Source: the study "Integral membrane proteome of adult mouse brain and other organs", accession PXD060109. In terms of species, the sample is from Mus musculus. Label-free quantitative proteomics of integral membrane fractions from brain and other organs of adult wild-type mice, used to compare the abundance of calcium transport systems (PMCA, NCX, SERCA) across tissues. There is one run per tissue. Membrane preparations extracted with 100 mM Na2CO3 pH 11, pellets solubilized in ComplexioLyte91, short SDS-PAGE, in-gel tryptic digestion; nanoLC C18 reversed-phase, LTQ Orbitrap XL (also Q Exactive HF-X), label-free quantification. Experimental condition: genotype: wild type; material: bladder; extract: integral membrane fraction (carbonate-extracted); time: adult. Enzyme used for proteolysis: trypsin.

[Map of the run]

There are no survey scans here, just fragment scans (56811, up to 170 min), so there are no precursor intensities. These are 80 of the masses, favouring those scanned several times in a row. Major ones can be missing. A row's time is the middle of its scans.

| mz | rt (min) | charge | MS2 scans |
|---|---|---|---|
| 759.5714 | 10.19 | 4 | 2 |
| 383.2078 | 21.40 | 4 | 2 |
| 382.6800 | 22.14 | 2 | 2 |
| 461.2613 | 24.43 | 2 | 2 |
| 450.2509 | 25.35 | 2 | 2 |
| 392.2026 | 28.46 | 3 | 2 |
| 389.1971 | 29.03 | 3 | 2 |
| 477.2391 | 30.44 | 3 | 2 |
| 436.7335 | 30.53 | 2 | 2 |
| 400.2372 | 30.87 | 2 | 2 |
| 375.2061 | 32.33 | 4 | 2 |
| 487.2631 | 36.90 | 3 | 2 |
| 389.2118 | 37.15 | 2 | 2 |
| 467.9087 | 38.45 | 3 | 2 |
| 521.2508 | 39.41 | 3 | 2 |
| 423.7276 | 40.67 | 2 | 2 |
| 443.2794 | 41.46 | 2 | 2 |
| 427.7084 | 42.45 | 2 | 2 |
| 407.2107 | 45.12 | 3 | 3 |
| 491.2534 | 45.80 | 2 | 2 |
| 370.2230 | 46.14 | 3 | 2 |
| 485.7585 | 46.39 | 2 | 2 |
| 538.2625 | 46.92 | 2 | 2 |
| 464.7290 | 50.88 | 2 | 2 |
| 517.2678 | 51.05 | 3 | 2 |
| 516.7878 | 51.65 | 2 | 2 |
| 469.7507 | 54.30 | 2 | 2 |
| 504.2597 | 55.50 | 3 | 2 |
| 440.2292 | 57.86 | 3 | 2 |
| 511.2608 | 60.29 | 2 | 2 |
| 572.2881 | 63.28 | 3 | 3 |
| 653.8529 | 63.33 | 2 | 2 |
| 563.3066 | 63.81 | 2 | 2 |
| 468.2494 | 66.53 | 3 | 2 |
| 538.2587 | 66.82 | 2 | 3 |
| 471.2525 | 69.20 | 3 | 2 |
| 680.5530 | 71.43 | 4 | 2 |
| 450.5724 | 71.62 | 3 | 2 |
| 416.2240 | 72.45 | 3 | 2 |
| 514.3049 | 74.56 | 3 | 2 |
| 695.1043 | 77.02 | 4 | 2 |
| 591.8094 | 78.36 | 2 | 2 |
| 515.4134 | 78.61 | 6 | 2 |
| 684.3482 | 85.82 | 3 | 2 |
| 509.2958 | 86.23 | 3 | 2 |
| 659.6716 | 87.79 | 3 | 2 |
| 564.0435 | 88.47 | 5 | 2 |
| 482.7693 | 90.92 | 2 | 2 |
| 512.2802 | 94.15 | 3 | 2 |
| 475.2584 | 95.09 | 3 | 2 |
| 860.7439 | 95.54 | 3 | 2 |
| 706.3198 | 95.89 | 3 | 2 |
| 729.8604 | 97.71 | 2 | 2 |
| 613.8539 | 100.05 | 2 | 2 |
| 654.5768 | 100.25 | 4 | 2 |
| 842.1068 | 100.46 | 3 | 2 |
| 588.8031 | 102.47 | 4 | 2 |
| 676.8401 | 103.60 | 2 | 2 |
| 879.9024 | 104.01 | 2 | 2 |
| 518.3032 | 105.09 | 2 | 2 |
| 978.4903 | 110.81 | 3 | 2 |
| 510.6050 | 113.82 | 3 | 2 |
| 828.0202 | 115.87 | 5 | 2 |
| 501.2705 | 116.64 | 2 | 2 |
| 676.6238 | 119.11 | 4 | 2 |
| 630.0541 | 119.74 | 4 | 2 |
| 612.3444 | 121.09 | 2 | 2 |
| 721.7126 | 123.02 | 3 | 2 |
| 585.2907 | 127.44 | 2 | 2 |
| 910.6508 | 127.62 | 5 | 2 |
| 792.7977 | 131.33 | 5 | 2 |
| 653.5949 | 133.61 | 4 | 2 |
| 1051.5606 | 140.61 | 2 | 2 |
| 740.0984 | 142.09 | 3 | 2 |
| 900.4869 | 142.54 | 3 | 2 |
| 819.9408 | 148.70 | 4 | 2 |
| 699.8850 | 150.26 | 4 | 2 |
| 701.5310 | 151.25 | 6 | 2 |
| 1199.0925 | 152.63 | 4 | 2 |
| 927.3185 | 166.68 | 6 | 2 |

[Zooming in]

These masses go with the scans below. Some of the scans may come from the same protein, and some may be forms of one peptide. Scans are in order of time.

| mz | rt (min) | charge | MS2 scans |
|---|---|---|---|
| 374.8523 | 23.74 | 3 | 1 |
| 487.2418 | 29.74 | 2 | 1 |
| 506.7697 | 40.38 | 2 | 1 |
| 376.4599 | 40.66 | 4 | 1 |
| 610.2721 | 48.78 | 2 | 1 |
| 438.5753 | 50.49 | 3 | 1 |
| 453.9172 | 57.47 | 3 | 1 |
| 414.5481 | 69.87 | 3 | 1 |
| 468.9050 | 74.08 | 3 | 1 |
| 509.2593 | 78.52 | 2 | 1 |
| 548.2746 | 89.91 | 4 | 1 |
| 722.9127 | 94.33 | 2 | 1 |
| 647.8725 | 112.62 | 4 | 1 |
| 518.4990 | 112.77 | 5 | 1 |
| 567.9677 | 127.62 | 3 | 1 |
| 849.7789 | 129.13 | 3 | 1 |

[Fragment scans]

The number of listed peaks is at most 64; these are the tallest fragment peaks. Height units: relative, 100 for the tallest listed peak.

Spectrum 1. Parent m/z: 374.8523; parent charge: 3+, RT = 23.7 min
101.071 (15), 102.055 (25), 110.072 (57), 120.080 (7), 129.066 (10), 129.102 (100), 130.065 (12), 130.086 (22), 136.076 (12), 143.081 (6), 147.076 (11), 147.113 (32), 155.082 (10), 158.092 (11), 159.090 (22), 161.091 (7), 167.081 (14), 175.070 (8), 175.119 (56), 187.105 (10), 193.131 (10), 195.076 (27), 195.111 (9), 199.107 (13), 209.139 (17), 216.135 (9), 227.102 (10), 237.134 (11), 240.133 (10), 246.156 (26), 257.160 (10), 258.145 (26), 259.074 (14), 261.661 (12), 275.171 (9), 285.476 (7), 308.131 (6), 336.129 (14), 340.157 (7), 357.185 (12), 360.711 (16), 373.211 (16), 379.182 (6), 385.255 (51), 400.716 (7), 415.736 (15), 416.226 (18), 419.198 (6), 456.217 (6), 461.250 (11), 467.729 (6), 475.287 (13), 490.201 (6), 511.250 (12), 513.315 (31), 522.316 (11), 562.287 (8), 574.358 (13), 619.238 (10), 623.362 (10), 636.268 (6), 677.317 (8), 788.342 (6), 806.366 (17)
Marked peaks: y1 = 147.113, y2 = 275.171, y3 = 461.250, y5 = 677.317, y6 = 806.366, y7²⁺ = 467.729, y8²⁺ = 511.250, y1-H2O = 129.102, y1-NH3 = 130.086, y2-H2O = 257.160, y2-NH3 = 258.145, a2 = 161.091, Q immonium = 101.071, E immonium = 102.055, W immonium = 159.090
Ranked matches: {"TSKEDTWQK": "near certain"}
From: Chymase (Cma1, P21844)

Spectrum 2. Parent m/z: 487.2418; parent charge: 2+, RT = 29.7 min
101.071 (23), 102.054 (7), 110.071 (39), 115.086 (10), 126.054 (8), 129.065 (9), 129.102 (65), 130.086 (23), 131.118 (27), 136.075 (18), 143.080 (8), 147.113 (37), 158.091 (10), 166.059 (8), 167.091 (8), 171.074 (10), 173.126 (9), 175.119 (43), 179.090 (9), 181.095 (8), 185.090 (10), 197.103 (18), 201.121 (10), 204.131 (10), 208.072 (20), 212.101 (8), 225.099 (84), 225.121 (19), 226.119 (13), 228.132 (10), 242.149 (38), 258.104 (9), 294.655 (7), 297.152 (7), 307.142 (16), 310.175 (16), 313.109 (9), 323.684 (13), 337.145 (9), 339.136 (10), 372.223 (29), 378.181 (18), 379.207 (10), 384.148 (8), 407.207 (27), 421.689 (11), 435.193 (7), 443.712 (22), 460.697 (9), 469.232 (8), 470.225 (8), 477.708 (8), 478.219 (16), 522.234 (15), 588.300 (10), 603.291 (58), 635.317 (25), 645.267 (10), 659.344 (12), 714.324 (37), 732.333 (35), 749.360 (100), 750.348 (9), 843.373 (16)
Marked peaks: y1 = 147.113, y2 = 307.142, y3 = 378.181, y5 = 603.291, y6 = 732.333, b2 = 242.149, y1-H2O = 129.102, y1-NH3 = 130.086, y6-H2O = 714.324, y7-NH3 = 843.373, b2-NH3 = 225.121, internal PQA = 297.152, Q immonium = 101.071, E immonium = 102.054
Ranked matches: {"LQEPQAC(cam)K": "near certain"}
From: Chymase (Cma1, P21844)

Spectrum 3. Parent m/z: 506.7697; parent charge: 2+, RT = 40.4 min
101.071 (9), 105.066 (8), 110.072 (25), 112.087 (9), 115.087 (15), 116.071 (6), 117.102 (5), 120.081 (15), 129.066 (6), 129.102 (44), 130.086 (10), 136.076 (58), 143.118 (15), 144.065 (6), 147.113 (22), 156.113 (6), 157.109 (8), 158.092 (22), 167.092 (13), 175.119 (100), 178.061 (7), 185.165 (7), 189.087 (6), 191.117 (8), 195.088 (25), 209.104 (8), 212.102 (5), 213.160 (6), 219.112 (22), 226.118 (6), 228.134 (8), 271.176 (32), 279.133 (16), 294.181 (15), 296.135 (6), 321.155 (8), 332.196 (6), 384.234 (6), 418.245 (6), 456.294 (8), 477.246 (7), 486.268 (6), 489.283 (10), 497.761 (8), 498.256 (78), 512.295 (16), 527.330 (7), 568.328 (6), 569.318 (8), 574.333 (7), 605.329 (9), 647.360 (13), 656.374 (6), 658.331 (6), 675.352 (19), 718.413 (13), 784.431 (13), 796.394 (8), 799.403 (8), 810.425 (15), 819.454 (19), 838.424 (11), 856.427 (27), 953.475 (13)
Marked peaks: y1 = 175.119, y6 = 799.403, y7 = 856.427, b4 = 384.234, b5 = 512.295, b6 = 675.352, b7 = 838.424, y1-H2O = 157.109, y1-NH3 = 158.092, y2-NH3 = 321.155, b6-NH3 = 658.331, a6 = 647.360, a7 = 810.425, prec-H2O²⁺ = 497.761, prec-NH3²⁺ = 498.256, internal GGL = 228.134, Q immonium = 101.071, R-NH3 immonium = 112.087, Y immonium = 136.076
Ranked matches: {"RGGLQYYR": "near certain"}
From: Prostaglandin E synthase (Ptges, Q9JM51)

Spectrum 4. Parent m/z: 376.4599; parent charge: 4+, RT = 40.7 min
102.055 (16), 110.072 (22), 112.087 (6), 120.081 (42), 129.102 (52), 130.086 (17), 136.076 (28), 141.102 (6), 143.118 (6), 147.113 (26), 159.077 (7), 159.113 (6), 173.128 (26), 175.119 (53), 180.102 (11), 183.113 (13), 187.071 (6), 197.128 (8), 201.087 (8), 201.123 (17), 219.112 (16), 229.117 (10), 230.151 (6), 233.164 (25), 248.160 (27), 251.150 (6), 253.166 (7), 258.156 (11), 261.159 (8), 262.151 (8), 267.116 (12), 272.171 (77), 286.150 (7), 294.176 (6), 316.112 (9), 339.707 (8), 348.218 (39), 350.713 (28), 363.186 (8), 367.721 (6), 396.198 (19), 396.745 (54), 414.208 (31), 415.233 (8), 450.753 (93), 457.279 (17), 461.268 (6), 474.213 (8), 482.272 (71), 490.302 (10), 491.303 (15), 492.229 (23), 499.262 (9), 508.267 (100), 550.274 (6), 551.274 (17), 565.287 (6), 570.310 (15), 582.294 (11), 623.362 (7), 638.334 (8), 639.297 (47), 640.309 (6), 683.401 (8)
Marked peaks: y1 = 175.119, y6²⁺ = 348.218, y7²⁺ = 396.745, y8²⁺ = 461.268, b2 = 286.150, b3 = 414.208, b5 = 582.294, y6-NH3²⁺ = 339.707, b3-H2O = 396.198, a1 = 102.055, a2 = 258.156, R-NH3 immonium = 112.087
Ranked matches: {"ERQPAEPPGPLRR": "near certain"}
From: Tensin-1 (Tns1, E9Q0S6)

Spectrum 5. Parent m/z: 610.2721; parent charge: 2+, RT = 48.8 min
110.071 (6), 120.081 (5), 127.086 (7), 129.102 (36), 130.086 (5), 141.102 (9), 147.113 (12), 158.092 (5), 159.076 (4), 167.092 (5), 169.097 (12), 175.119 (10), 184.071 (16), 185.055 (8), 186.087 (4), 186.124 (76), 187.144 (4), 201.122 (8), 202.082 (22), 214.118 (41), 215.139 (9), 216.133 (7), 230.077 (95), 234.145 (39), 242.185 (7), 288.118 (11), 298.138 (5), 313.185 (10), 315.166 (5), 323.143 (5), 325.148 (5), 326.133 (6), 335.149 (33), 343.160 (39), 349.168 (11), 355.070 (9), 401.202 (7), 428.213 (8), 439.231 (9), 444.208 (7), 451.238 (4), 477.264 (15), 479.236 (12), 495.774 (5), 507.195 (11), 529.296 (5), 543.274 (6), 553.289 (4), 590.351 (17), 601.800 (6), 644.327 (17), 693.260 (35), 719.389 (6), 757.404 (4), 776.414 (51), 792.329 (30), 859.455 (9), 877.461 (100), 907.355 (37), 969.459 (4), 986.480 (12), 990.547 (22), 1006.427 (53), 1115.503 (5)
Marked peaks: y1 = 175.119, y2 = 335.149, y4 = 507.195, y6 = 693.260, y7 = 792.329, y8 = 907.355, y9 = 1006.427, b2 = 214.118, b3 = 313.185, b4 = 428.213, y1-NH3 = 158.092, a2 = 186.124
Ranked matches: {"NVVDVGEGDC(cam)R": "near certain"}
From: Tensin-1 (Tns1, E9Q0S6)
Probable second peptide in the scan: NDITGELKDSK, charge 2, m/z 610.31; its peaks: y1 = 147.113, b2 = 230.077, y2 = 234.145, b3 = 343.160, y3 = 349.168, b4 = 444.208, y4 = 477.264, y5 = 590.351, y6 = 719.389, y7 = 776.414, y8 = 877.461, b9 = 986.480, y9 = 990.547

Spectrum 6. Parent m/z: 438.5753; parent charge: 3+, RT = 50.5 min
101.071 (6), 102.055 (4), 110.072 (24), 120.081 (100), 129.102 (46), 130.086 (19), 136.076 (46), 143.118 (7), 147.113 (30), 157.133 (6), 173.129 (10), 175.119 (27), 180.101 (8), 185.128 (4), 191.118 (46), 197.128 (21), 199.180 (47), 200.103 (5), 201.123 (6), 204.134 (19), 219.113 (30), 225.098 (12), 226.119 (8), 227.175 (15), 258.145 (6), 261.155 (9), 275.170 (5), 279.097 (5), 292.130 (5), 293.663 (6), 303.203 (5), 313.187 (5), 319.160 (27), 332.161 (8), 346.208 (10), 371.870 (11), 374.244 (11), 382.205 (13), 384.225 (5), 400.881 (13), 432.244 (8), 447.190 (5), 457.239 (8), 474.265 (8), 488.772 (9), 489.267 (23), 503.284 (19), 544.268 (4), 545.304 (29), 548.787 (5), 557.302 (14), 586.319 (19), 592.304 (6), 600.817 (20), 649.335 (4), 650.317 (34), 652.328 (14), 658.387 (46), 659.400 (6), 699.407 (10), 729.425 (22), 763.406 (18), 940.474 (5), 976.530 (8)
Marked peaks: y1 = 147.113, y2 = 261.155, y3 = 374.244, y7 = 976.530, y7²⁺ = 488.772, y8²⁺ = 557.302, y8³⁺ = 371.870, y9²⁺ = 600.817, y9³⁺ = 400.881, b2 = 201.123, b7 = 940.474, y1-H2O = 129.102, y1-NH3 = 130.086, y8-NH3²⁺ = 548.787, y9-NH3²⁺ = 592.304, a2 = 173.129, H immonium = 110.072, Y immonium = 136.076
Ranked matches: {"ISHYRPWINK": "near certain"}
From: Chymase (Cma1, P21844)

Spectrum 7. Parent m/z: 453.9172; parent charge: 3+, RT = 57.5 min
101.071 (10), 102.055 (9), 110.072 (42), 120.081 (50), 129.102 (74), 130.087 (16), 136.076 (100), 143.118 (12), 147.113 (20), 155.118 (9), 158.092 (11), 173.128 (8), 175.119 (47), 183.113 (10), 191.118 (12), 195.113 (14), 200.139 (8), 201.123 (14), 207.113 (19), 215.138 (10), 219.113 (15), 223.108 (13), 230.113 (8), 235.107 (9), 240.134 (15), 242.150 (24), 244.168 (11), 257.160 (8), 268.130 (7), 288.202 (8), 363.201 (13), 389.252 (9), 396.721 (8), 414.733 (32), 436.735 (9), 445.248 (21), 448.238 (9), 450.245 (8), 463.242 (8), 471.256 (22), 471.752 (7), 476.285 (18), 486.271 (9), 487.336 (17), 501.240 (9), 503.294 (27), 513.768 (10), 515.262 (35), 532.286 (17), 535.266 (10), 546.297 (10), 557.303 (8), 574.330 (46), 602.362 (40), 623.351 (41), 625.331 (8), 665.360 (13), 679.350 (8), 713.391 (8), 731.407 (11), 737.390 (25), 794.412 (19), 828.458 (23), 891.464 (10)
Marked peaks: y1 = 175.119, y4 = 487.336, y4²⁺ = 244.168, y5 = 602.362, y6 = 731.407, y7 = 828.458, y7²⁺ = 414.733, y8²⁺ = 471.752, b2 = 200.139, b5 = 532.286, y1-NH3 = 158.092, y6-H2O = 713.391, y8-NH3²⁺ = 463.242, b2-NH3 = 183.113, b5-NH3 = 515.262, prec-NH3³⁺ = 448.238, E immonium = 102.055, F immonium = 120.081
Ranked matches: {"KAFANPEDALKR": "near certain"}
From: Prostaglandin E synthase (Ptges, Q9JM51)
Probable second peptide in the scan: IQTQPGYANTLR, charge 3, m/z 454.58; its peaks: b2 = 242.150, y2 = 288.202, y3 = 389.252, b4 = 471.256, y4 = 503.294, y5 = 574.330, b6 = 625.331, y6 = 737.390, y7 = 794.412, y8 = 891.464

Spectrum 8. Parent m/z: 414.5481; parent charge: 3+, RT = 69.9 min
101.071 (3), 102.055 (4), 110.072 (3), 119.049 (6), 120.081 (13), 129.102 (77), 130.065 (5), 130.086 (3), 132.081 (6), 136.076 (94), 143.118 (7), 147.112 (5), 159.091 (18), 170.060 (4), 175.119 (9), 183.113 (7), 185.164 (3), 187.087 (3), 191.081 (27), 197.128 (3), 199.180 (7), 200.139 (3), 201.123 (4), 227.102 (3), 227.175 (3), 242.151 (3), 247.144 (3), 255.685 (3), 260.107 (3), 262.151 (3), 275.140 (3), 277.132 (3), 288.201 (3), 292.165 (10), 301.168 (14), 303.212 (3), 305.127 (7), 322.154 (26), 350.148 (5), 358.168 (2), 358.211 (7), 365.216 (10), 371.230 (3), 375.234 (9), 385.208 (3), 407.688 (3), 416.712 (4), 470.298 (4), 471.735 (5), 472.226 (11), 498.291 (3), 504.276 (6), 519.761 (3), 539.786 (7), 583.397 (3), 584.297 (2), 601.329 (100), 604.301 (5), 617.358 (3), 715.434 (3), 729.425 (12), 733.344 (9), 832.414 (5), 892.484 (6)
Marked peaks: y1 = 175.119, y2 = 262.151, y3 = 375.234, y4 = 504.276, y5 = 601.329, y5²⁺ = 301.168, y6 = 729.425, y6²⁺ = 365.216, y7 = 892.484, y8²⁺ = 539.786, b2 = 350.148, y3-NH3 = 358.211, y5-NH3 = 584.297, y5-H2O²⁺ = 292.165, a2 = 322.154, internal IS-H2O = 183.113, internal IS = 201.123, internal PE = 227.102, E immonium = 102.055, Y immonium = 136.076, W immonium = 159.091
Ranked matches: {"YWYKPEISR": "near certain"}
From: Tensin-1 (Tns1, E9Q0S6)

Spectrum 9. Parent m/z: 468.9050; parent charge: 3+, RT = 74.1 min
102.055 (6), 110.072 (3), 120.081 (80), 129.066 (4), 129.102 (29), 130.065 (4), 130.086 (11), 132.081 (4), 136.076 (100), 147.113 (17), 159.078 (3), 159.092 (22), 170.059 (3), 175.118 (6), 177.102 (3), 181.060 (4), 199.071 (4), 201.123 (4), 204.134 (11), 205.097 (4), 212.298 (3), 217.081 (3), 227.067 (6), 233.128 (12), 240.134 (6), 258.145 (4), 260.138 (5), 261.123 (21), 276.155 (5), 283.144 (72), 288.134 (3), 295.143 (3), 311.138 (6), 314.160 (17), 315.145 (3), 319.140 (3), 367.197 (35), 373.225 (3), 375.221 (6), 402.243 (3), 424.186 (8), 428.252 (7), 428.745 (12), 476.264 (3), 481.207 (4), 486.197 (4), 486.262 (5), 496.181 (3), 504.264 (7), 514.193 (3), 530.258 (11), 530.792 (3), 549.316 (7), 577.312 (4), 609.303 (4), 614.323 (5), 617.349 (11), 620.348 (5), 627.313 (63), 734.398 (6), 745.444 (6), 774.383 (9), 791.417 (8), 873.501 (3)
Marked peaks: y1 = 147.113, y2 = 276.155, y3 = 375.221, y4 = 504.264, y5 = 617.349, y6 = 745.444, y6²⁺ = 373.225, y7 = 873.501, y1-H2O = 129.102, y1-NH3 = 130.086, y2-H2O = 258.145, y7-H2O²⁺ = 428.252, y7-NH3²⁺ = 428.745, b2-H2O = 227.067, b4-H2O = 514.193, a1 = 102.055, a2 = 217.081, W immonium = 159.092
Ranked matches: {"EDTWQKLEVEK": "near certain"}
From: Chymase (Cma1, P21844)
Probable second peptide in the scan: YFPYYGK, charge 2, m/z 469.23; its peaks: y2 = 204.134, b2 = 311.138, y3 = 367.197, y4 = 530.258, y5 = 627.313, y6 = 774.383

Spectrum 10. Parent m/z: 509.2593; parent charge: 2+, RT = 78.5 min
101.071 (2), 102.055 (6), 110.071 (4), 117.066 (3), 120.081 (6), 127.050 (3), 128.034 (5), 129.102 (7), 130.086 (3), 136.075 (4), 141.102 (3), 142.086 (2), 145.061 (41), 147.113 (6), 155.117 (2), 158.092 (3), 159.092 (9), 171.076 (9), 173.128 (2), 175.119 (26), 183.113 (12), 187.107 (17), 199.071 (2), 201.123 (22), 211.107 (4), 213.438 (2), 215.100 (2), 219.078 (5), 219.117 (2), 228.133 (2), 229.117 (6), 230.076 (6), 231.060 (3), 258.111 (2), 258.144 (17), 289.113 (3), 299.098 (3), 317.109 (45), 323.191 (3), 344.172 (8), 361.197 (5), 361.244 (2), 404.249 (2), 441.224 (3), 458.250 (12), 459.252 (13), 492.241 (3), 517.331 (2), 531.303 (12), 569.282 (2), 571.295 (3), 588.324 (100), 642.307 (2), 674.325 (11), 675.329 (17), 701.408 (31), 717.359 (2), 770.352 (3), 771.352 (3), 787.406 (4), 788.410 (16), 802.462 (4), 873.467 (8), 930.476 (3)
Marked peaks: y1 = 175.119, y2 = 361.197, y4 = 531.303, y5 = 588.324, y6 = 701.408, y8 = 930.476, b3 = 317.109, y1-NH3 = 158.092, y2-NH3 = 344.172, y5-NH3 = 571.295, b3-H2O = 299.098, a3 = 289.113, internal DI-CO = 201.123, internal IGG = 228.133, internal DI = 229.117, internal ND = 230.076, W immonium = 159.092
Ranked matches: {"SNDIGGLWR": "near certain"}
From: a variant or close relative of Flavin-containing monooxygenase 5 (Fmo5, P97872)

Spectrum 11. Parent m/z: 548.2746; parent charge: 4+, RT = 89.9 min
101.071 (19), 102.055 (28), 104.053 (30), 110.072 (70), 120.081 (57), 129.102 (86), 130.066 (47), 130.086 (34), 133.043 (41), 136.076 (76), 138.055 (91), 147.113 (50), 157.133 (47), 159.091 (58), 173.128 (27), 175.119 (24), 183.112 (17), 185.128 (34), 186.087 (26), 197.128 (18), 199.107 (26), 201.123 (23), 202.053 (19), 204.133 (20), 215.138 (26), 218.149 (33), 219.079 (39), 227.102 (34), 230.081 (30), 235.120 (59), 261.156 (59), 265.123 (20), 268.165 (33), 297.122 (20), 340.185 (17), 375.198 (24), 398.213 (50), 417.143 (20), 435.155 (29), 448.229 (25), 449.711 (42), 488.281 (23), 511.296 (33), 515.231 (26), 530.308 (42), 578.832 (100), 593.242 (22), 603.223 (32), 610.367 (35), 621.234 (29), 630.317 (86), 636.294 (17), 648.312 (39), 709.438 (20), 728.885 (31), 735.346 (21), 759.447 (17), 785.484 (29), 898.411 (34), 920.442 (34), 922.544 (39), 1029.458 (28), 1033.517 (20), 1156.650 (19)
Marked peaks: y1 = 147.113, y2 = 261.156, y3 = 398.213, y4 = 511.296, y5 = 610.367, y6 = 709.438, y8 = 922.544, y9²⁺ = 530.308, y10 = 1156.650, y10²⁺ = 578.832, y13²⁺ = 728.885, b2 = 219.079, b4 = 435.155, b5 = 621.234, y1-H2O = 129.102, y1-NH3 = 130.086, b4-H2O = 417.143, b5-H2O = 603.223, a5 = 593.242, internal PHNV = 448.229, M immonium = 104.053, H immonium = 110.072, W immonium = 159.091
Ranked matches: {"AM(ox)DTWLNADPHNVVVLHNK": "near certain"}
From: Tensin-1 (Tns1, E9Q0S6)
Probable second peptide in the scan: RPHETGGYMLEC(cam)LC(cam)LGNGK, charge 4, m/z 548.76; its peaks: y2 = 204.133, y4 = 375.198, y5 = 488.281, y6 = 648.312, b8 = 898.411, b9 = 1029.458

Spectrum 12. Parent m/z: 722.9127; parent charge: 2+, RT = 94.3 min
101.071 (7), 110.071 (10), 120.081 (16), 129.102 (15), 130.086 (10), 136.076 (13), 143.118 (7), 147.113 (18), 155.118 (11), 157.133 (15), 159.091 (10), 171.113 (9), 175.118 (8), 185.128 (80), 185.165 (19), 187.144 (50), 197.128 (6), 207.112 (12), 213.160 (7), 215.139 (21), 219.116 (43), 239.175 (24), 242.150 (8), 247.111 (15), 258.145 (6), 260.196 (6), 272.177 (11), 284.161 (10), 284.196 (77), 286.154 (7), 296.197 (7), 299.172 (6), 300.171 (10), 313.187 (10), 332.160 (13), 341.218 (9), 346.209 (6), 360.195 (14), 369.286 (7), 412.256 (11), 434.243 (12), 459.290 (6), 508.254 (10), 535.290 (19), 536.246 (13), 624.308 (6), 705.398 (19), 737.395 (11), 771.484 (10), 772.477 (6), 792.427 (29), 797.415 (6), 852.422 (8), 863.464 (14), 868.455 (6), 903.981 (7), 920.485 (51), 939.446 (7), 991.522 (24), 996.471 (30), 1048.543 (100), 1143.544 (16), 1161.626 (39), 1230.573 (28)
Marked peaks: y1 = 147.113, y2 = 260.196, y3 = 434.243, y4 = 535.290, y6 = 705.398, y7 = 792.427, y8 = 863.464, y9 = 920.485, y10 = 991.522, y11 = 1048.543, y12 = 1161.626, b2 = 185.128, b3 = 284.196, y1-H2O = 129.102, y1-NH3 = 130.086, a2 = 157.133, internal AV-CO = 143.118, internal AV = 171.113, internal VI-CO = 185.165, internal LT-CO = 187.144, internal LT-H2O = 197.128, internal VI = 213.160, internal LT = 215.139, internal IGA = 242.150, internal SGL = 258.145, internal IGAG = 299.172, internal AVIG = 341.218
Ranked matches: {"IAVIGAGASGLTC(pam)IK": "very likely"}
From: Flavin-containing monooxygenase 5 (Fmo5, P97872)

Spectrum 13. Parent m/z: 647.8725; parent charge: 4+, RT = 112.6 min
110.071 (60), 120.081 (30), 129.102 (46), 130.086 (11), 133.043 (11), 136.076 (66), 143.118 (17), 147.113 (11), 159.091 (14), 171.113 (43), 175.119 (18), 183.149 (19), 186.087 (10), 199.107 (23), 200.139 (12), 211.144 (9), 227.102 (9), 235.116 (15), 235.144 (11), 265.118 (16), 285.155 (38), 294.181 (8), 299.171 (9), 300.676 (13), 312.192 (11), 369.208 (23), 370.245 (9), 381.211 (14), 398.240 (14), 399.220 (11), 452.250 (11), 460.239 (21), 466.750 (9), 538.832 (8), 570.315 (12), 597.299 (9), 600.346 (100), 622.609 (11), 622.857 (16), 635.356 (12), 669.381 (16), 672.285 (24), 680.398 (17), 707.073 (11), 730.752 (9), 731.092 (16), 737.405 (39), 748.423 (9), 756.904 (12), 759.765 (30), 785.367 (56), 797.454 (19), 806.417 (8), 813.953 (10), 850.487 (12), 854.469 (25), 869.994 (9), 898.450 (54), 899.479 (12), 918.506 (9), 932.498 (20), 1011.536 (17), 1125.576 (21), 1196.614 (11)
Marked peaks: y1 = 175.119, y6 = 600.346, y6²⁺ = 300.676, y7 = 737.405, y7²⁺ = 369.208, y8 = 850.487, y10²⁺ = 538.832, y13²⁺ = 680.398, y16²⁺ = 854.469, y17²⁺ = 918.506, y19³⁺ = 669.381, y20³⁺ = 707.073, y21³⁺ = 730.752, y22³⁺ = 759.765, y23³⁺ = 797.454, y24⁴⁺ = 622.609, b2 = 199.107, b3 = 312.192, b4 = 399.220, b15²⁺ = 756.904, b17²⁺ = 869.994, y12-H2O²⁺ = 622.857, b3-H2O = 294.181, b4-H2O = 381.211, b5-H2O = 452.250, a2 = 171.113, internal PL-CO = 183.149, internal PL = 211.144, H immonium = 110.071, y21³⁺+i = 731.092
Ranked matches: {"TPLSALGLKPHNPADILLHPTGVAR": "near certain"}
From: Tensin-1 (Tns1, E9Q0S6)

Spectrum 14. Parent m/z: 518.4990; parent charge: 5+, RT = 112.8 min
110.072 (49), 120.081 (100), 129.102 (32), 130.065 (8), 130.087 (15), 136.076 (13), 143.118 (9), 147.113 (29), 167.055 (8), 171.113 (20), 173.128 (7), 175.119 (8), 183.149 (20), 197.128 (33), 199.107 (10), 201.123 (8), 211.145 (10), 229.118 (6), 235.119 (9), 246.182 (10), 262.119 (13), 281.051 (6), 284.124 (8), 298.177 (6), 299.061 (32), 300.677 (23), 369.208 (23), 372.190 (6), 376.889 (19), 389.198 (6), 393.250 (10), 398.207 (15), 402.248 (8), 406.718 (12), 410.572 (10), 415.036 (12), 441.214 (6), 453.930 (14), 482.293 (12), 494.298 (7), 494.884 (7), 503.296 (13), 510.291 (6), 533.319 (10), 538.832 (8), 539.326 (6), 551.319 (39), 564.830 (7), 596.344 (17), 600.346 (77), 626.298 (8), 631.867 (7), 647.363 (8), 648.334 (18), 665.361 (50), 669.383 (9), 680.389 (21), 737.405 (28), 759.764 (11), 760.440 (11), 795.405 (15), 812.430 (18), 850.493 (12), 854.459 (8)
Same neutral mass as scan 13, in a different charge state and at about the same time. The peaks in common include that scan's y7, y7²⁺, y8, y10²⁺, y13²⁺, y16²⁺, y19³⁺ and y22³⁺.
Marked peaks: y1 = 175.119, y4 = 402.248, y5 = 503.296, y6 = 600.346, y6²⁺ = 300.677, y7 = 737.405, y7²⁺ = 369.208, y8 = 850.493, y9²⁺ = 482.293, y10²⁺ = 538.832, y11²⁺ = 596.344, y12²⁺ = 631.867, y13²⁺ = 680.389, y13³⁺ = 453.930, y16²⁺ = 854.459, y19³⁺ = 669.383, y22³⁺ = 759.764, b2 = 199.107, b12³⁺ = 410.572, a2 = 171.113, internal PAD = 284.124, internal PLS = 298.177, internal PADIL = 510.291, H immonium = 110.072
Ranked matches: {"TPLSALGLKPHNPADILLHPTGVAR": "near certain"}
From: Tensin-1 (Tns1, E9Q0S6)

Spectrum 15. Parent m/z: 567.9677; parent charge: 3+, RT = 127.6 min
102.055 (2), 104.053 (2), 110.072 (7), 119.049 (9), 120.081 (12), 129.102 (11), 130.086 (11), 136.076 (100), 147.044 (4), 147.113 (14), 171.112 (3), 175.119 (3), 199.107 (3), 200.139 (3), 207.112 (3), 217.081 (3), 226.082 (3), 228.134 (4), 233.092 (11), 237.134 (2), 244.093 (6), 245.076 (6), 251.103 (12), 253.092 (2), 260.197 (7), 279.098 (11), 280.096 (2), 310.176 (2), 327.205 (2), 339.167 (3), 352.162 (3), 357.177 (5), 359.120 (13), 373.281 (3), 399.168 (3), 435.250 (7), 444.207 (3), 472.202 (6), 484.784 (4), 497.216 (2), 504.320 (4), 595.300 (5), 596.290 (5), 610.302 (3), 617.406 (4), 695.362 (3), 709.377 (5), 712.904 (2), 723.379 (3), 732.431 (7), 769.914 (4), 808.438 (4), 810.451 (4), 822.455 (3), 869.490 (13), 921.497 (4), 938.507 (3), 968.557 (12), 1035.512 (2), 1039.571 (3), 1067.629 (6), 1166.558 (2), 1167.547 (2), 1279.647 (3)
Marked peaks: y1 = 147.113, y2 = 260.197, y3 = 373.281, y4 = 504.320, y5 = 617.406, y6 = 732.431, y7 = 869.490, y7²⁺ = 435.250, y8 = 968.557, y8²⁺ = 484.784, y9 = 1067.629, y13²⁺ = 769.914, b2 = 279.098, y1-H2O = 129.102, y1-NH3 = 130.086, a2 = 251.103, internal NL-CO = 200.139, internal DE-CO = 217.081, internal EN-H2O = 226.082, internal NL = 228.134, internal VH = 237.134, internal EN = 244.093, internal DE = 245.076, internal HD = 253.092, internal NLV = 327.205, internal ENL-H2O = 339.167, internal VHD = 352.162, internal ENL = 357.177, internal DEN = 359.120, internal DENL = 472.202, internal HDIM = 497.216, E immonium = 102.055, M immonium = 104.053, H immonium = 110.072, Y immonium = 136.076
Ranked matches: {"YDENLVVHDIMLLK": "near certain"}
From: Chymase (Cma1, P21844)

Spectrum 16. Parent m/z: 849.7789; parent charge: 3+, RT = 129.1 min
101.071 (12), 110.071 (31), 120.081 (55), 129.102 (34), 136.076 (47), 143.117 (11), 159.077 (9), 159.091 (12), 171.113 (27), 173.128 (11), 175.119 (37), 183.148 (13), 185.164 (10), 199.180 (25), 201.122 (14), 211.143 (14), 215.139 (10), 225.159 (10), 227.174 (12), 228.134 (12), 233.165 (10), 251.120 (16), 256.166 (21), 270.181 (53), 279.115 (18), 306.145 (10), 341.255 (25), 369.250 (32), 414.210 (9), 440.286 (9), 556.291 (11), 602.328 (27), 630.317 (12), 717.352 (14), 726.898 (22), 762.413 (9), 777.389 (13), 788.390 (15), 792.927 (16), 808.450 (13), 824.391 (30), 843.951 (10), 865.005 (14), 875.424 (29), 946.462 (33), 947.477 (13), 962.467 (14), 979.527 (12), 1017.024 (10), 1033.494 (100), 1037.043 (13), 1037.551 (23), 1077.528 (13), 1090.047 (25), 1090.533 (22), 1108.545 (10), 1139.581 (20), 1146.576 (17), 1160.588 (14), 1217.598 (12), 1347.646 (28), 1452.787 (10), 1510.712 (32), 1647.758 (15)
Marked peaks: y1 = 175.119, y5 = 602.328, y6 = 717.352, y7 = 788.390, y8 = 875.424, y9 = 946.462, y10 = 1033.494, y11 = 1146.576, y13 = 1347.646, y14 = 1510.712, y15 = 1647.758, y15²⁺ = 824.391, y17²⁺ = 962.467, y20²⁺ = 1090.047, y21²⁺ = 1139.581, b2 = 171.113, b3 = 270.181, b4 = 369.250, b15-NH3²⁺ = 792.927, a2 = 143.117, a4 = 341.255, internal SA = 159.077, internal IS-CO = 173.128, internal IS = 201.122, internal NI = 228.134, internal GVV = 256.166, internal AAY = 306.145, Q immonium = 101.071, H immonium = 110.071, Y immonium = 136.076
Ranked matches: {"IGVVIAAYLHYSNISASADQALDR": "near certain"}
From: Tensin-1 (Tns1, E9Q0S6)

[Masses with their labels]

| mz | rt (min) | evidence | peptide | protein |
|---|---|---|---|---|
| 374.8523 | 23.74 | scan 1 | TSKEDTWQK | Cma1 |
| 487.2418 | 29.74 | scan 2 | LQEPQAC(cam)K | Cma1 |
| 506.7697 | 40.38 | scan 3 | RGGLQYYR | Ptges |
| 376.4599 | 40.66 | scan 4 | ERQPAEPPGPLRR | Tns1 |
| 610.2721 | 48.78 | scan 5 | NVVDVGEGDC(cam)R | Tns1 |
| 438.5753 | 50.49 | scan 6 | ISHYRPWINK | Cma1 |
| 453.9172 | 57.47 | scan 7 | KAFANPEDALKR | Ptges |
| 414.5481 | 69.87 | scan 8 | YWYKPEISR | Tns1 |
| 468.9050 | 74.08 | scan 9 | EDTWQKLEVEK | Cma1 |
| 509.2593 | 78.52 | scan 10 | SNDIGGLWR | a variant or close relative of Fmo5 |
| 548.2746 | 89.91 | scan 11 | AM(ox)DTWLNADPHNVVVLHNK | Tns1 |
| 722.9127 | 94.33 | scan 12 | IAVIGAGASGLTC(pam)IK | Fmo5 |
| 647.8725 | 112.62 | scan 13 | TPLSALGLKPHNPADILLHPTGVAR | Tns1 |
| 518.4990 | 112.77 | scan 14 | TPLSALGLKPHNPADILLHPTGVAR | Tns1 |
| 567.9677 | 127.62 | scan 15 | YDENLVVHDIMLLK | Cma1 |
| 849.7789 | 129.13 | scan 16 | IGVVIAAYLHYSNISASADQALDR | Tns1 |

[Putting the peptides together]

- Scans 1, 2, 6, 9 and 15: 5 peptides of Chymase (Cma1, P21844). These scans cover residues 82-95, 102-115, 169-176 and 233-242 of its 247 residues.
- Scans 3 and 7: 2 peptides of Prostaglandin E synthase (Ptges, Q9JM51). These scans cover residues 43-61 of its 153 residues.
- Scans 4, 5, 8, 11, 13, 14 and 16: 6 peptides of Tensin-1 (Tns1, E9Q0S6). These scans cover residues 127-137, 267-285, 291-314, 1038-1050, 1133-1157 and 1615-1623 of its 1888 residues.
- Scans 10 and 12: 2 peptides of Flavin-containing monooxygenase 5 (Fmo5, P97872) or of its close relatives.